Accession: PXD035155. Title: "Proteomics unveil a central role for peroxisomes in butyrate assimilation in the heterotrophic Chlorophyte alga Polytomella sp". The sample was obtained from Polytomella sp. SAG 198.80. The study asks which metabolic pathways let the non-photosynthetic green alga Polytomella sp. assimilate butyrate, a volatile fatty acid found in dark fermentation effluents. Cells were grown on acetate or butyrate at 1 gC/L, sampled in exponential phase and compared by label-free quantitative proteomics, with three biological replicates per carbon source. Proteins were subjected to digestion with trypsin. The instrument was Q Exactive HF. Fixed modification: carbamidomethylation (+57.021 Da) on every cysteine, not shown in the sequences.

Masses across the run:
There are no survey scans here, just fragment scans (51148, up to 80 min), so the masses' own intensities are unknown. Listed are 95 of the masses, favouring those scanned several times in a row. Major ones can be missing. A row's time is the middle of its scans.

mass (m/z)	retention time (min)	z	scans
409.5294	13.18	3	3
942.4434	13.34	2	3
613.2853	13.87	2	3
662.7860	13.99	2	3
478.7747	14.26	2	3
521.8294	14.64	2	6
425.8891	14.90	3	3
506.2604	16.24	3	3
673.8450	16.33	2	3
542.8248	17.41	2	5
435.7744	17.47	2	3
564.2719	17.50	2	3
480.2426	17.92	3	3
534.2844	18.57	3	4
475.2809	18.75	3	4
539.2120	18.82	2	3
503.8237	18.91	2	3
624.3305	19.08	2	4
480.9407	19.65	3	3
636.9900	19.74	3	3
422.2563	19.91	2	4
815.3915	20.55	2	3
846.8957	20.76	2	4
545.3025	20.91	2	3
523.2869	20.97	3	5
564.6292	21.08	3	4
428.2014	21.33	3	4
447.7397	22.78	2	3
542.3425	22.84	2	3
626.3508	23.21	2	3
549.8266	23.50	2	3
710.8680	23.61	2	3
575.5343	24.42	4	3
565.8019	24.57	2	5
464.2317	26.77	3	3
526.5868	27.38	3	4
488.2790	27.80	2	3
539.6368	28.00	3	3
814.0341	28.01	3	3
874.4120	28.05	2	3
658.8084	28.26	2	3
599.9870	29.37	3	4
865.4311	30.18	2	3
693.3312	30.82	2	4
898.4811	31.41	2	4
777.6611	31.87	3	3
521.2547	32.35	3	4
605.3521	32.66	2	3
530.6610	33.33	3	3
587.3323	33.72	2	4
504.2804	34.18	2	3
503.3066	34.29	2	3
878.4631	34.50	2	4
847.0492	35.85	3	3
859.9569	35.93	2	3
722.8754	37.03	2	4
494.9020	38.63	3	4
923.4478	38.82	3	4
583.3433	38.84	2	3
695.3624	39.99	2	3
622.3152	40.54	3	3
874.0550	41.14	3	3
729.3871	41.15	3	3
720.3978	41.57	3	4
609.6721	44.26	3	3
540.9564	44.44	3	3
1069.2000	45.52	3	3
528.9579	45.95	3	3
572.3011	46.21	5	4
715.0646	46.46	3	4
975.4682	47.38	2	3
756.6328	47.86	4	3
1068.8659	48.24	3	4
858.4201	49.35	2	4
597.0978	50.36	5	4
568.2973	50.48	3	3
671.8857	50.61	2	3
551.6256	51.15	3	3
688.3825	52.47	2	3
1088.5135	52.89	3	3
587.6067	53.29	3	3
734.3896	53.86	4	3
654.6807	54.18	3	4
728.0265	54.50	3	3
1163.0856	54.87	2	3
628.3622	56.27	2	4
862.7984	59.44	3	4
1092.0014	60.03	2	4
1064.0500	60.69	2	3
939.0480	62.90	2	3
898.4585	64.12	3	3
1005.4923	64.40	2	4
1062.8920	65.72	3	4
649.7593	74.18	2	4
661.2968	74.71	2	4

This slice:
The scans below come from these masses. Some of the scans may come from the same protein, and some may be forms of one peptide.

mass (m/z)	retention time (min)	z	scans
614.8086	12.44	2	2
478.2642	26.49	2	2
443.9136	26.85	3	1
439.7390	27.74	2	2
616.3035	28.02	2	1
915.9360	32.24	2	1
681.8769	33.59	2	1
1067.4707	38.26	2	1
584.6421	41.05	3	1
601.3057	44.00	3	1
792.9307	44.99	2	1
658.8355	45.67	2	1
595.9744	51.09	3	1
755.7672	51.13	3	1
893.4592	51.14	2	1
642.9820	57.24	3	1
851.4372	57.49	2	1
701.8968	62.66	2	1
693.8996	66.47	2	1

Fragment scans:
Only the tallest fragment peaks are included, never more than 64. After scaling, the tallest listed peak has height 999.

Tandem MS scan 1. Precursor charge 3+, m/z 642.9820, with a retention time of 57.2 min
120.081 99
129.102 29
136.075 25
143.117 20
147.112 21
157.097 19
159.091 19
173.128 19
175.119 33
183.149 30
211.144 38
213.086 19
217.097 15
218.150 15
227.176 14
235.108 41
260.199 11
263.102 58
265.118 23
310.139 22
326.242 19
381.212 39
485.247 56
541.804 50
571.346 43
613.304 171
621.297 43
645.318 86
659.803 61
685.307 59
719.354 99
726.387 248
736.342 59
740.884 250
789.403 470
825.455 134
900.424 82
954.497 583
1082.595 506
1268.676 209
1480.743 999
Peptide candidates: {"FDSPPDWKEVLQYFR": "99%"}
Source protein: Uncharacterized protein (PPAR00522_LOCUS220, A0A7S0UMV4, Polytomella parva)
Marked peaks:
- y1 +R, 175.119
- y3 +YF, 485.247
- y4 +Q, 613.304
- y5 +L, 726.387
- y6 +V, 825.455
- y7 +E, 954.497
- y8 +K, 1082.595
- y8^2, 541.804
- y9 +W, 1268.676
- y11 +PD, 1480.743
- y11^2, 740.884
- y12^2 +P, 789.403
- b2 +FD, 263.102
- a2, 235.108
- PD internal, 213.086
- PPD internal, 310.139
- imm(F), 120.081
- imm(Y), 136.075
- imm(W), 159.091

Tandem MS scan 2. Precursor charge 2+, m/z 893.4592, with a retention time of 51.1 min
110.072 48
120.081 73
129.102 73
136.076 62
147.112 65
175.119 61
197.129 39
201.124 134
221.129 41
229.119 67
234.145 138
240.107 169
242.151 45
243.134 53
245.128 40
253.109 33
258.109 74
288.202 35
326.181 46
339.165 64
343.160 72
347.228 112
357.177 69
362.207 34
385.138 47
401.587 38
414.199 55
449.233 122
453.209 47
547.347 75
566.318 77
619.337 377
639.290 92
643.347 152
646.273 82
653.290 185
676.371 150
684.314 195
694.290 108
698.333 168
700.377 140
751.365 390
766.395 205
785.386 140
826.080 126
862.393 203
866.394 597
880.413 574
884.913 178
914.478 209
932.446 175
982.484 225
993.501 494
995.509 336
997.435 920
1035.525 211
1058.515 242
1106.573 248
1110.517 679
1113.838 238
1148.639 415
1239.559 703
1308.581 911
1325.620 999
Peptide candidates: {"DLNASHLDMLESILSK": "99%"}
Source protein: m7GpppX diphosphatase (PPAR00522_LOCUS9338, A0A7S0YF63, Polytomella parva)
Marked peaks:
- y1 +K, 147.112
- y2 +S, 234.145
- y3 +L, 347.228
- y5 +SI, 547.347
- y9, 1035.525
- y10 +L, 1148.639
- y11^2 +H, 643.347
- b2 +DL, 229.119
- b3 +N, 343.160
- b4 +A, 414.199
- b7 +SHL, 751.365
- b8 +D, 866.394
- b9 +M, 997.435
- b10 +L, 1110.517
- b11 +E, 1239.559
- y1-18, 129.102
- b12-18, 1308.581
- a2, 201.124
- LE internal, 243.134
- SHLD internal, 453.209
- imm(H), 110.072

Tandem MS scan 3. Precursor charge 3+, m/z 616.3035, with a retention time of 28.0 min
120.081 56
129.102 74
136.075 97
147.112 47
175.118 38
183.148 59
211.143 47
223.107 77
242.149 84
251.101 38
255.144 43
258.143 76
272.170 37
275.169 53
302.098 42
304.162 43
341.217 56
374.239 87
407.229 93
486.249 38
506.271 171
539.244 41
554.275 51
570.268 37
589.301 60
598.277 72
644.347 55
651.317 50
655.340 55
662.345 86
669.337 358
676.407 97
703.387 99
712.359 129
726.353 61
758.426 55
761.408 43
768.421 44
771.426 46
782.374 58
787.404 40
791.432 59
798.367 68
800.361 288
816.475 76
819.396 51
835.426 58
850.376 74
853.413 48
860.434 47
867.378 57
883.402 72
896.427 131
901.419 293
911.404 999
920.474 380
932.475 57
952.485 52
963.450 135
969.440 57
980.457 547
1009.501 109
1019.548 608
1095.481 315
Peptide candidates: none found

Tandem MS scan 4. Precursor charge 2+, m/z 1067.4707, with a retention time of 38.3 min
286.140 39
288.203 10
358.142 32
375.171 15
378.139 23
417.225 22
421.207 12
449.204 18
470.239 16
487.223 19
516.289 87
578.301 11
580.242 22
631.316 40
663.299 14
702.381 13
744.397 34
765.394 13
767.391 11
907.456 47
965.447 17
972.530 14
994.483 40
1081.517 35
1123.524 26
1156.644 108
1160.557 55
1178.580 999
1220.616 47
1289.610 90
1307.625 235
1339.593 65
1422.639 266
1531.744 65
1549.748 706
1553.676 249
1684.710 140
Peptide candidates: {"ADVYMMDEPSSYLDVNQR selected as M+1": "99%"}
Source protein: Uncharacterized protein (PPAR00522_LOCUS220, A0A7S0UMV4, Polytomella parva)
Marked peaks:
- y3 +NQR, 417.225
- y4 +V, 516.289
- y5 +D, 631.316
- y6 +L, 744.397
- y7 +Y, 907.456
- y8 +S, 994.483
- y9 +S, 1081.517
- y10 +P, 1178.580
- y11 +E, 1307.625
- y12 +D, 1422.639
- y13 +M, 1553.676
- y14 +M, 1684.710
- b3 +ADV, 286.140
- b4 +Y, 449.204
- b5 +M, 580.242
- y10-18, 1160.557
- y11-18, 1289.610
- a4, 421.207
- PSSYLD internal, 663.299

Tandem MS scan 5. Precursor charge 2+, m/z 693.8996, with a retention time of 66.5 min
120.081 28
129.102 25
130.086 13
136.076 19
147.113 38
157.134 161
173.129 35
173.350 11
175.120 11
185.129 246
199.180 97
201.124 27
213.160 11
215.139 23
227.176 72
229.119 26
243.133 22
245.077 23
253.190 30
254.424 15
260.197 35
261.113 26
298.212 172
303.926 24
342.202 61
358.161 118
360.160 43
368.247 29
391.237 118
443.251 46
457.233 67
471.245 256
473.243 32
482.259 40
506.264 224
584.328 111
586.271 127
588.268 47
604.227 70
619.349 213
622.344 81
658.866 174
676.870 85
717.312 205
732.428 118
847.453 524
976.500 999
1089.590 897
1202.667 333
Peptide candidates: {"AILLEDIIDMIK": "99%"}
Source protein: m7GpppX diphosphatase (PPAR00522_LOCUS9338, A0A7S0YF63, Polytomella parva)
Marked peaks:
- y1 +K, 147.113
- y2 +I, 260.197
- y3 +M, 391.237
- y4 +D, 506.264
- y5 +I, 619.349
- y6 +I, 732.428
- y7 +D, 847.453
- y8 +E, 976.500
- y9 +L, 1089.590
- y10 +L, 1202.667
- b2 +AI, 185.129
- b3 +L, 298.212
- y1-18, 129.102
- y1-17, 130.086
- a2, 157.134
- IL-28 internal, 199.180
- DI-28 internal, 201.124
- LE-28 internal, 215.139
- IL internal, 227.176
- DI internal, 229.119
- LE internal, 243.133
- ED internal, 245.077
- DII internal, 342.202
- LED internal, 358.161
- IDM internal, 360.160
- LLED internal, 471.245
- IIDM internal, 473.243

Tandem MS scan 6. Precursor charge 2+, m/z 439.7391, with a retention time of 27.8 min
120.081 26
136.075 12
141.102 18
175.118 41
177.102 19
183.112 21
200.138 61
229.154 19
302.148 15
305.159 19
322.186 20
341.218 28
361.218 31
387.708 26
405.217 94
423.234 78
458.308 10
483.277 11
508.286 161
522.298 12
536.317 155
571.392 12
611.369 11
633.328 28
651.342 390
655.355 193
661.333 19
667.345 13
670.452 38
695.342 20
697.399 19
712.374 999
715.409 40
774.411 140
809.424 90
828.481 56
Peptide candidates: {"NLDITFR": "99%"}
Source protein: Uncharacterized protein (PPAR00522_LOCUS220, A0A7S0UMV4, Polytomella parva)
Marked peaks:
- y1 +R, 175.118
- y2 +F, 322.186
- y3 +T, 423.234
- y4 +I, 536.317
- y5 +D, 651.342
- y2-17, 305.159
- y5-18, 633.328
- a2, 200.138
- imm(F), 120.081

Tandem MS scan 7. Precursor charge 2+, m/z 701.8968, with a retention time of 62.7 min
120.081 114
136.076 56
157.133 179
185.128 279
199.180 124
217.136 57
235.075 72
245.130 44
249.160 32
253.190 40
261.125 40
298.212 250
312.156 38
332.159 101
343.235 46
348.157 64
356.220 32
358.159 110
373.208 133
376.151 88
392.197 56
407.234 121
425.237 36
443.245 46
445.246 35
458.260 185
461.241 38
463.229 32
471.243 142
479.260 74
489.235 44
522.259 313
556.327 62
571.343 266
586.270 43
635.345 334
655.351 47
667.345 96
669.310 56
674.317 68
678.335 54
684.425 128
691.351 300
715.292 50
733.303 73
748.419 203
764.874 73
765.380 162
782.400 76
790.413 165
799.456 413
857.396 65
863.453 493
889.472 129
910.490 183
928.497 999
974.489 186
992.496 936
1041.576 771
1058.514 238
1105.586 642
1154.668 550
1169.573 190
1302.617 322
Against scan 5, the neutral mass is about 15.99 Da heavier. Shared peaks include scan 5's b2 and b3. Shifted by that mass: scan 5's y3 to 407.234, y4 to 522.259, y5 to 635.345, y7 to 863.453, y8 to 992.496.
Peptide candidates: {"AILLEDIIDM[Oxidation]IK": "99%"}
Source protein: m7GpppX diphosphatase (PPAR00522_LOCUS9338, A0A7S0YF63, Polytomella parva)
Marked peaks:
- y3 +M[Oxidation]IK, 407.234
- y4 +D, 522.259
- y5 +I, 635.345
- y7 +DI, 863.453
- y8 +E, 992.496
- y9 +L, 1105.586
- b2 +AI, 185.128
- b3 +L, 298.212
- y3-64, 343.235
- y4-64, 458.260
- y5-64, 571.343
- y6-64, 684.425
- y7-64, 799.456
- y8-64, 928.497
- y8-18, 974.489
- y9-64, 1041.576
- y10-64, 1154.668
- a2, 157.133
- LLE internal, 356.220
- LED internal, 358.159
- IDM[Oxidation] internal, 376.151
- LLED internal, 471.243
- IIDM[Oxidation] internal, 489.235

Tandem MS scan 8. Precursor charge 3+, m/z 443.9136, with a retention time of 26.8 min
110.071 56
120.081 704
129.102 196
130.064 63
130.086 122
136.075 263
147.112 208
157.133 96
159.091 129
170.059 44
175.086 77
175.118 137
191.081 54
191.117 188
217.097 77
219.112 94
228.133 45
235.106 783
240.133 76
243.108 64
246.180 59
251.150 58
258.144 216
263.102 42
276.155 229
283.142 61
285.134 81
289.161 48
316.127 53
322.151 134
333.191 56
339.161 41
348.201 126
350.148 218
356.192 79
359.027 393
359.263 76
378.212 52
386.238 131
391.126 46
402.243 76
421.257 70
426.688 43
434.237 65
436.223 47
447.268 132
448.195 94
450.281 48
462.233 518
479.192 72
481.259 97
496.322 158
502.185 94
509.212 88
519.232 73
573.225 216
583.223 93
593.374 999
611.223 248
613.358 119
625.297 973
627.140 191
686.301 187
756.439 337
Peptide candidates: {"FALNQYPHLVK": "99%"}
Source protein: Uncharacterized protein (PPAR00522_LOCUS220, A0A7S0UMV4, Polytomella parva)
Marked peaks:
- y1 +K, 147.112
- y2 +V, 246.180
- y3 +L, 359.263
- y4 +H, 496.322
- y5 +P, 593.374
- y6 +Y, 756.439
- b2 +FA, 219.112
- y1-18, 129.102
- y1-17, 130.086
- y7-17^2, 434.237
- a2, 191.117
- PHL internal, 348.201
- LNQ internal, 356.192
- PHLV internal, 447.268
- imm(H), 110.071
- imm(F), 120.081
- imm(Y), 136.075

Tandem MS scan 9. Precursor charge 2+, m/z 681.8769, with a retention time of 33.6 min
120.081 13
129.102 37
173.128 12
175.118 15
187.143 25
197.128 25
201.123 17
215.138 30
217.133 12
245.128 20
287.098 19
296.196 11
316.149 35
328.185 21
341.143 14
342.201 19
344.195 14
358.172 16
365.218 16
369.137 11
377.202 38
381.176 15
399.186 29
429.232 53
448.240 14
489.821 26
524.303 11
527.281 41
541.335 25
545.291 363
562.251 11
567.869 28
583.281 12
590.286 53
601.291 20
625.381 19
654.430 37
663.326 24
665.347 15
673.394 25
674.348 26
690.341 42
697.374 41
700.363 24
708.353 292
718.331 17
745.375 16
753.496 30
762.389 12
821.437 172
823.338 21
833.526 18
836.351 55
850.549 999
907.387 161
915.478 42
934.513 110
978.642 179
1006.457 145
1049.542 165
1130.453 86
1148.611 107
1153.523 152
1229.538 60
Peptide candidates: {"ITVDIIYPATEK": "99%"}
Source protein: m7GpppX diphosphatase (PPAR00522_LOCUS9338, A0A7S0YF63, Polytomella parva)
Marked peaks:
- y3 +TEK, 377.202
- y4 +A, 448.240
- y5 +P, 545.291
- y6 +Y, 708.353
- y7 +I, 821.437
- y8 +I, 934.513
- y9 +D, 1049.542
- y10 +V, 1148.611
- b2 +IT, 215.138
- b4 +VD, 429.232
- y1-18, 129.102
- y5-18, 527.281
- y6-18, 690.341
- b2-18, 197.128
- b3-18, 296.196
- b5-18, 524.303
- a2, 187.143
- TVD internal, 316.149
- VDI internal, 328.185
- DII internal, 342.201
- PATE internal, 399.186

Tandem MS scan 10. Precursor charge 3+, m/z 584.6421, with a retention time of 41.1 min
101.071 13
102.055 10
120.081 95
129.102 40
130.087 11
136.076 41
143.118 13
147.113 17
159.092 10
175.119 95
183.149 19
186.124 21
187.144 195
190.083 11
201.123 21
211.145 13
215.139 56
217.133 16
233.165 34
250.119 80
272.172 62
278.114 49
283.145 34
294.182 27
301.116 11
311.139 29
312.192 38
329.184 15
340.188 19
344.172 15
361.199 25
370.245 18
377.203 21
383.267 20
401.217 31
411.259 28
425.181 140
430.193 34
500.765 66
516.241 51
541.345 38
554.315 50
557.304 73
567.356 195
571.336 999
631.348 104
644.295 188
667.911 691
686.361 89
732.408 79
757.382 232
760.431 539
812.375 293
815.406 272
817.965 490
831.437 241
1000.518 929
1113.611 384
Peptide candidates: {"TLNYFIGKEDPLWR": "99%"}
Source protein: m7GpppX diphosphatase (PPAR00522_LOCUS9338, A0A7S0YF63, Polytomella parva)
Marked peaks:
- y1 +R, 175.119
- y2 +W, 361.199
- y4 +PL, 571.336
- y5 +D, 686.361
- y6 +E, 815.406
- y8 +GK, 1000.518
- y8^2, 500.765
- y9 +I, 1113.611
- y9^2, 557.304
- b2 +TL, 215.139
- b3 +N, 329.184
- y2-17, 344.172
- y4-17, 554.315
- a2, 187.144
- PL-28 internal, 183.149
- GK internal, 186.124
- PL internal, 211.145
- NY-28 internal, 250.119
- NY internal, 278.114
- YF-28 internal, 283.145
- YF internal, 311.139
- NYF internal, 425.181
- GKED internal, 430.193
- imm(E), 102.055
- imm(F), 120.081
- imm(Y), 136.076
- imm(W), 159.092

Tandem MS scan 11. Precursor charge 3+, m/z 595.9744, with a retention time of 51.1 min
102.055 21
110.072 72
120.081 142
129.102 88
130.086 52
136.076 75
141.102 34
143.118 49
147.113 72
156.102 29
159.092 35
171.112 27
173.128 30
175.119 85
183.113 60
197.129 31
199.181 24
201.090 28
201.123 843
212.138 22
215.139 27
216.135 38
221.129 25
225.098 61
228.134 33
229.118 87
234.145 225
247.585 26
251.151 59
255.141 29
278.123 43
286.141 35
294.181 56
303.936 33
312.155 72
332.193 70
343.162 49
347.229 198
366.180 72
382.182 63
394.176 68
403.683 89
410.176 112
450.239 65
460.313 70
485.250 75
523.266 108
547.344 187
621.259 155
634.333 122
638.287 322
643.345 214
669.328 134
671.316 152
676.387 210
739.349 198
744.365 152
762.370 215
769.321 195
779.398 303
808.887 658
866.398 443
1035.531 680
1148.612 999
The same neutral mass as scan 2, at another charge and at about the same time. Recurring here: scan 2's b3, b8, y1, y2, y3, y5, y9 and y11^2.
Peptide candidates: {"DLNASHLDMLESILSK": "99%"}
Source protein: m7GpppX diphosphatase (PPAR00522_LOCUS9338, A0A7S0YF63, Polytomella parva)
Marked peaks:
- y1 +K, 147.113
- y2 +S, 234.145
- y3 +L, 347.229
- y4 +I, 460.313
- y5 +S, 547.344
- y6 +E, 676.387
- y9 +DML, 1035.531
- y10 +L, 1148.612
- y11^2 +H, 643.345
- y14^2 +NAS, 779.398
- b2 +DL, 229.118
- b3 +N, 343.162
- b6 +ASH, 638.287
- b8 +LD, 866.398
- y1-18, 129.102
- y1-17, 130.086
- y2-18, 216.135
- y11-18^2, 634.333
- b6-17, 621.259
- a2, 201.123
- SH internal, 225.098
- LN internal, 228.134
- HL internal, 251.151
- NASH internal, 410.176
- imm(E), 102.055
- imm(H), 110.072

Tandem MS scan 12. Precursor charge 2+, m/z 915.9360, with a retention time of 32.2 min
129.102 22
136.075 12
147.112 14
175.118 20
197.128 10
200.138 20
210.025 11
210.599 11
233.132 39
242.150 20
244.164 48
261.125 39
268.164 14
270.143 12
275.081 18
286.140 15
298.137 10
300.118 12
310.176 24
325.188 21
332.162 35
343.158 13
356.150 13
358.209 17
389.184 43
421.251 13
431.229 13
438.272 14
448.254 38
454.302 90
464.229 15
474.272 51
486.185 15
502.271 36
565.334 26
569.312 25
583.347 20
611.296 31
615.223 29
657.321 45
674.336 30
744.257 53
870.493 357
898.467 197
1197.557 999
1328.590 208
Peptide candidates: {"M[Oxidation]LAGLMPSDDAEEPLPK selected as M+1": "99%"}
Source protein: Uncharacterized protein (PPAR00522_LOCUS220, A0A7S0UMV4, Polytomella parva)
Marked peaks:
- y1 +K, 147.112
- y2 +P, 244.164
- y4 +PL, 454.302
- y5 +E, 583.347
- y11, 1197.557
- y12 +M, 1328.590
- b2 +M[Oxidation]L, 261.125
- b3 +A, 332.162
- b4 +G, 389.184
- b5 +L, 502.271
- y1-18, 129.102
- y5-18, 565.334
- b2-64, 197.128
- b3-64, 268.164
- b4-64, 325.188
- b5-64, 438.272
- b6-64, 569.312
- a2, 233.132
- a5, 474.272
- LAG internal, 242.150
- PSD internal, 300.118
- PSDDA internal, 486.185
- PSDDAE internal, 615.223

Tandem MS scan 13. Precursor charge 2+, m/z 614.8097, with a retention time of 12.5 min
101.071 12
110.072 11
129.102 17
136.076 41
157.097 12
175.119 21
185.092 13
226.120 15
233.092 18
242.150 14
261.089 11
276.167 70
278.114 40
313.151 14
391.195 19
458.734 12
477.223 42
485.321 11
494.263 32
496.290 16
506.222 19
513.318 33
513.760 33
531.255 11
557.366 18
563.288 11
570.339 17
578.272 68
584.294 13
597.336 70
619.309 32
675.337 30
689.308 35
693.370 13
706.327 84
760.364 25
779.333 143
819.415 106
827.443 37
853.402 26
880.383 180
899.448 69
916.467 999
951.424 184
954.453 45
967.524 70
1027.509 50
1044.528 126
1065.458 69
Peptide candidates: {"SPQPLQTGMNR": "99%"}
Source protein: Uncharacterized protein (PPAR00522_LOCUS220, A0A7S0UMV4, Polytomella parva)
Marked peaks:
- y1 +R, 175.119
- y4 +GMN, 477.223
- y5 +T, 578.272
- y6 +Q, 706.327
- y7 +L, 819.415
- y8 +P, 916.467
- y8^2, 458.734
- y9 +Q, 1044.528
- b2 +SP, 185.092
- b3 +Q, 313.151
- y6-17, 689.308
- y8-17, 899.448
- y9-17, 1027.509
- y9-18^2, 513.760
- a2, 157.097
- PQ internal, 226.120
- LQ internal, 242.150
- imm(Q), 101.071

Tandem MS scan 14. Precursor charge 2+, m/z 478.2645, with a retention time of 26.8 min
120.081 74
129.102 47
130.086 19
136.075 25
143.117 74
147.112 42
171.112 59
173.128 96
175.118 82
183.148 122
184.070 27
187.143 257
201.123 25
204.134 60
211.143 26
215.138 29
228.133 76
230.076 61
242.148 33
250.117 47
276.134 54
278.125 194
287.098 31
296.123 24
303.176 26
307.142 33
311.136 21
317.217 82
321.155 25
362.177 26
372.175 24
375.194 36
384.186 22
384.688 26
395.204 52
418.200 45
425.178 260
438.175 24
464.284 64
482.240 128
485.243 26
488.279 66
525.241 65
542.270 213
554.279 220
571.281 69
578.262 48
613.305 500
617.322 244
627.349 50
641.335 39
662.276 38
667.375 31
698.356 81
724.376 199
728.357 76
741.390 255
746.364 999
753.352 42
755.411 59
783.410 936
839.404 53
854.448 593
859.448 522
Compared with scan 10, the neutral mass is about 796.39 Da lighter. Recurring here: scan 10's b2. Moved by the same mass: scan 10's y8 to 204.134 (y2 here), y9 to 317.217 (y3 here).
Peptide candidates: {"TLNYFIGK": "90%"}
Source protein: m7GpppX diphosphatase (PPAR00522_LOCUS9338, A0A7S0YF63, Polytomella parva)
Marked peaks:
- y1 +K, 147.112
- y2 +G, 204.134
- y3 +I, 317.217
- y4 +F, 464.284
- y5 +Y, 627.349
- y6 +N, 741.390
- b2 +TL, 215.138
- y1-18, 129.102
- y1-17, 130.086
- a2, 187.143
- imm(F), 120.081
- imm(Y), 136.075

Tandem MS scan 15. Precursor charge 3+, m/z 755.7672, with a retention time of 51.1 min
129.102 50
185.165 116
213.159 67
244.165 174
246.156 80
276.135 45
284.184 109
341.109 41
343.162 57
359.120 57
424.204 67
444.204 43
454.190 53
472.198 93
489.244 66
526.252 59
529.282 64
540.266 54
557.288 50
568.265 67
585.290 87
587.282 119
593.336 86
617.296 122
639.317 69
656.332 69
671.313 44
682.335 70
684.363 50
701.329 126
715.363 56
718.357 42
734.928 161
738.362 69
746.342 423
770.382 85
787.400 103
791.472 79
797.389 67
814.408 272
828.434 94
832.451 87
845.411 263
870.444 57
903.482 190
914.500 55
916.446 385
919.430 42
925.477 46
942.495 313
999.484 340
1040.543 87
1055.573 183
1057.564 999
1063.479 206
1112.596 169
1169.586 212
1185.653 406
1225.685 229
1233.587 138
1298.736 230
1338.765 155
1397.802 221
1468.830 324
Peptide candidates: {"VLEDNLIAVIKPQFVDNIPK": "90%"}
Source protein: Uncharacterized protein (PPAR00522_LOCUS220, A0A7S0UMV4, Polytomella parva)
Marked peaks:
- y2 +PK, 244.165
- y7, 832.451
- y9 +PQ, 1057.564
- y9^2, 529.282
- y10 +K, 1185.653
- y10^2, 593.336
- y11 +I, 1298.736
- y12 +V, 1397.802
- y13 +A, 1468.830
- y13^2, 734.928
- y14^2 +I, 791.472
- b2 +VL, 213.159
- b6, 684.363
- y1-18, 129.102
- y8-18, 942.495
- y9-17, 1040.543
- a2, 185.165
- EDN-18 internal, 341.109
- DNL internal, 343.162
- EDN internal, 359.120
- PQFVD internal, 587.282
Another precursor seems to contribute: STLTDSLVAAAGIM[Oxidation]AVEQAGDAR/3 at m/z 755.05, with y2 246.156, y5 489.244, y6 617.296, b7 718.357, y7 746.342, y8 845.411, y9 916.446, y10 1063.479, y12 1233.587

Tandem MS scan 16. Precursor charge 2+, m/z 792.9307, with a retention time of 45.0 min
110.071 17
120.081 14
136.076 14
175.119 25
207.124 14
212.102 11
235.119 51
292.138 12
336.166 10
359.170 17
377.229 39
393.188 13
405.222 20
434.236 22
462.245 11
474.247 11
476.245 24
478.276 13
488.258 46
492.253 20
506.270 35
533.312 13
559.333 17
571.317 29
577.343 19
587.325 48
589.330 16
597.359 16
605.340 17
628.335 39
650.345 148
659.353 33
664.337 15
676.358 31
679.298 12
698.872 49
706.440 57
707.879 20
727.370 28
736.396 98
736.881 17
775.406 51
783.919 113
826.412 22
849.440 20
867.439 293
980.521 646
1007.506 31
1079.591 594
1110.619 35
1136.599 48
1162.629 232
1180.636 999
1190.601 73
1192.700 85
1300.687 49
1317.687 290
Peptide candidates: not identified

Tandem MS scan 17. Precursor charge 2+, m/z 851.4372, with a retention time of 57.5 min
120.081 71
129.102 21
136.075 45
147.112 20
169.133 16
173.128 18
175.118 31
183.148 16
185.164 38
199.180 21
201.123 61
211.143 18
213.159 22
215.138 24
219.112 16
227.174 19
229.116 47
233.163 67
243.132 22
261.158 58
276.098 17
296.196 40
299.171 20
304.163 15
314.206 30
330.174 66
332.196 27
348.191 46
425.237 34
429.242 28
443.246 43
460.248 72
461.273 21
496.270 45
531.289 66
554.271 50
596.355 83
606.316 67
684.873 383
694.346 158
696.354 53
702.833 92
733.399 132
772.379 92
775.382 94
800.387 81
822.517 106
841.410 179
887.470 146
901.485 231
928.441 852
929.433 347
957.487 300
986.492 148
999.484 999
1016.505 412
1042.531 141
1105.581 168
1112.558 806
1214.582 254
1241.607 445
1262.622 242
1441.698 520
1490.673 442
Peptide candidates: {"LFSLELASFYAGVER": "90%"}
Source protein: DUF7794 domain-containing protein (PPAR00522_LOCUS6122, A0A7S0UR82, Polytomella parva)
Marked peaks:
- y1 +R, 175.118
- y2 +E, 304.163
- y4 +GV, 460.248
- y5 +A, 531.289
- y6 +Y, 694.346
- y7 +F, 841.410
- y8 +S, 928.441
- y9 +A, 999.484
- y10 +L, 1112.558
- y11 +E, 1241.607
- b2 +LF, 261.158
- b3 +S, 348.191
- b4 +L, 461.273
- b3-18, 330.174
- a2, 233.163
- SL-28 internal, 173.128
- SL internal, 201.123
- LE-28 internal, 215.138
- VE internal, 229.116
- LE internal, 243.132
- SLEL internal, 443.246
- imm(F), 120.081
- imm(Y), 136.075

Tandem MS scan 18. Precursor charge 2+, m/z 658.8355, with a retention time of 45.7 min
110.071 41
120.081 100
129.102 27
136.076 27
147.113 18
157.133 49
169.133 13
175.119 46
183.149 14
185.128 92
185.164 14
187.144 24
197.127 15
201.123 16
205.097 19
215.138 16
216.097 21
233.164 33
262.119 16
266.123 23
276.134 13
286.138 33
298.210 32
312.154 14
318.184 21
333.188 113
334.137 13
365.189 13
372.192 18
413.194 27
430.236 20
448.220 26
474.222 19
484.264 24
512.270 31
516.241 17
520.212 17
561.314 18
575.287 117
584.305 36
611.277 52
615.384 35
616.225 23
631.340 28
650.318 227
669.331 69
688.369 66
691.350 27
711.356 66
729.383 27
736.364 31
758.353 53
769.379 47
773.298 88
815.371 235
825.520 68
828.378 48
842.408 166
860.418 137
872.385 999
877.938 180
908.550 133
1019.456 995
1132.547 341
Peptide candidates: {"ALLFGGFYDTGR": "99%"}
Source protein: DUF4110 domain-containing protein (PPAR00522_LOCUS11781, A0A7S0UYK7, Polytomella parva)
Marked peaks:
- y1 +R, 175.119
- y3 +TG, 333.188
- y4 +D, 448.220
- y5 +Y, 611.277
- y6 +F, 758.353
- y7 +G, 815.371
- y8 +G, 872.385
- y9 +F, 1019.456
- y10 +L, 1132.547
- b2 +AL, 185.128
- b3 +L, 298.210
- b7-18, 688.369
- a2, 157.133
- parent-17^2, 650.318
- FG internal, 205.097
- FGG internal, 262.119
- LFG internal, 318.184
- imm(F), 120.081
- imm(Y), 136.076

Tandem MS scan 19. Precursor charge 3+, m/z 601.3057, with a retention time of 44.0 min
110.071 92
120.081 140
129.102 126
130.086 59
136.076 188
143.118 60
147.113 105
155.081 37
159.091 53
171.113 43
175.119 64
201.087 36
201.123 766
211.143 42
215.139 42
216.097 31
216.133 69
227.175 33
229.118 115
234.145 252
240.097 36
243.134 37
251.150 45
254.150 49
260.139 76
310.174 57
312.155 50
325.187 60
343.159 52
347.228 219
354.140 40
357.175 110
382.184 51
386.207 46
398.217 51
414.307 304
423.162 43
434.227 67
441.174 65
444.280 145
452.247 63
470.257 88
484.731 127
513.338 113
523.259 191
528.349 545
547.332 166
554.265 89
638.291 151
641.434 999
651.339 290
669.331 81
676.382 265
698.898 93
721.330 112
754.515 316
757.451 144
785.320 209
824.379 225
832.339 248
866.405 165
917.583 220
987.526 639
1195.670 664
Relative to scan 2, this peptide measures about 15.99 Da heavier. The peaks in common include scan 2's b2, b3, b8, y1, y2 and y3. Shifted by that mass, divided by the ion's charge: scan 2's y11^2 to 651.339.
Peptide candidates: {"DLNASHLDM[Oxidation]LESILSK": "99%"}
Source protein: m7GpppX diphosphatase (PPAR00522_LOCUS9338, A0A7S0YF63, Polytomella parva)
Marked peaks:
- y1 +K, 147.113
- y2 +S, 234.145
- y3 +L, 347.228
- y6 +ESI, 676.382
- y11^2, 651.339
- b2 +DL, 229.118
- b3 +N, 343.159
- b6 +ASH, 638.291
- b8 +LD, 866.405
- y1-18, 129.102
- y1-17, 130.086
- y2-18, 216.133
- a2, 201.123
- imm(H), 110.071

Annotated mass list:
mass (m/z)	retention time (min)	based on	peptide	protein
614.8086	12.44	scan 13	SPQPLQTGMNR	Uncharacterized protein (A0A7S0UMV4)
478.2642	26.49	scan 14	TLNYFIGK	m7GpppX diphosphatase (A0A7S0YF63)
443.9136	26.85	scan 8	FALNQYPHLVK	Uncharacterized protein (A0A7S0UMV4)
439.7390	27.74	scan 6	NLDITFR	Uncharacterized protein (A0A7S0UMV4)
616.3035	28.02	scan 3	unlabelled	-
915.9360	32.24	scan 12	M[Oxidation]LAGLMPSDDAEEPLPK selected as M+1	Uncharacterized protein (A0A7S0UMV4)
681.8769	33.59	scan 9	ITVDIIYPATEK	m7GpppX diphosphatase (A0A7S0YF63)
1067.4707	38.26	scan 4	ADVYMMDEPSSYLDVNQR selected as M+1	Uncharacterized protein (A0A7S0UMV4)
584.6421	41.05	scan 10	TLNYFIGKEDPLWR	m7GpppX diphosphatase (A0A7S0YF63)
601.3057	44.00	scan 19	DLNASHLDM[Oxidation]LESILSK	m7GpppX diphosphatase (A0A7S0YF63)
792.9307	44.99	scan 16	unlabelled	-
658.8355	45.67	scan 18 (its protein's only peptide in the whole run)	ALLFGGFYDTGR	DUF4110 domain-containing protein (A0A7S0UYK7) (rests on one peptide)
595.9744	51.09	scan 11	DLNASHLDMLESILSK	m7GpppX diphosphatase (A0A7S0YF63)
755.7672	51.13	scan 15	VLEDNLIAVIKPQFVDNIPK	Uncharacterized protein (A0A7S0UMV4)
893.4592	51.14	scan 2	DLNASHLDMLESILSK	m7GpppX diphosphatase (A0A7S0YF63)
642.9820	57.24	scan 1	FDSPPDWKEVLQYFR	Uncharacterized protein (A0A7S0UMV4)
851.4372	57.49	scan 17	LFSLELASFYAGVER	DUF7794 domain-containing protein (A0A7S0UR82)
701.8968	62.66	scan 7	AILLEDIIDM[Oxidation]IK	m7GpppX diphosphatase (A0A7S0YF63)
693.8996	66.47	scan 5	AILLEDIIDMIK	m7GpppX diphosphatase (A0A7S0YF63)

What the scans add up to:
- Scans 1, 4, 6, 8, 12, 13 and 15: 7 peptides of Uncharacterized protein (PPAR00522_LOCUS220, A0A7S0UMV4, Polytomella parva). These scans cover residues 145-159, 170-189, 251-268, 361-371, 407-423, 564-574 and 578-584 of its 638 residues.
- Scans 2, 5, 7, 9, 10, 11, 14 and 19: 5 peptides of m7GpppX diphosphatase (PPAR00522_LOCUS9338, A0A7S0YF63, Polytomella parva). These scans cover residues 96-107, 202-217, 265-276 and 287-300 of its 310 residues.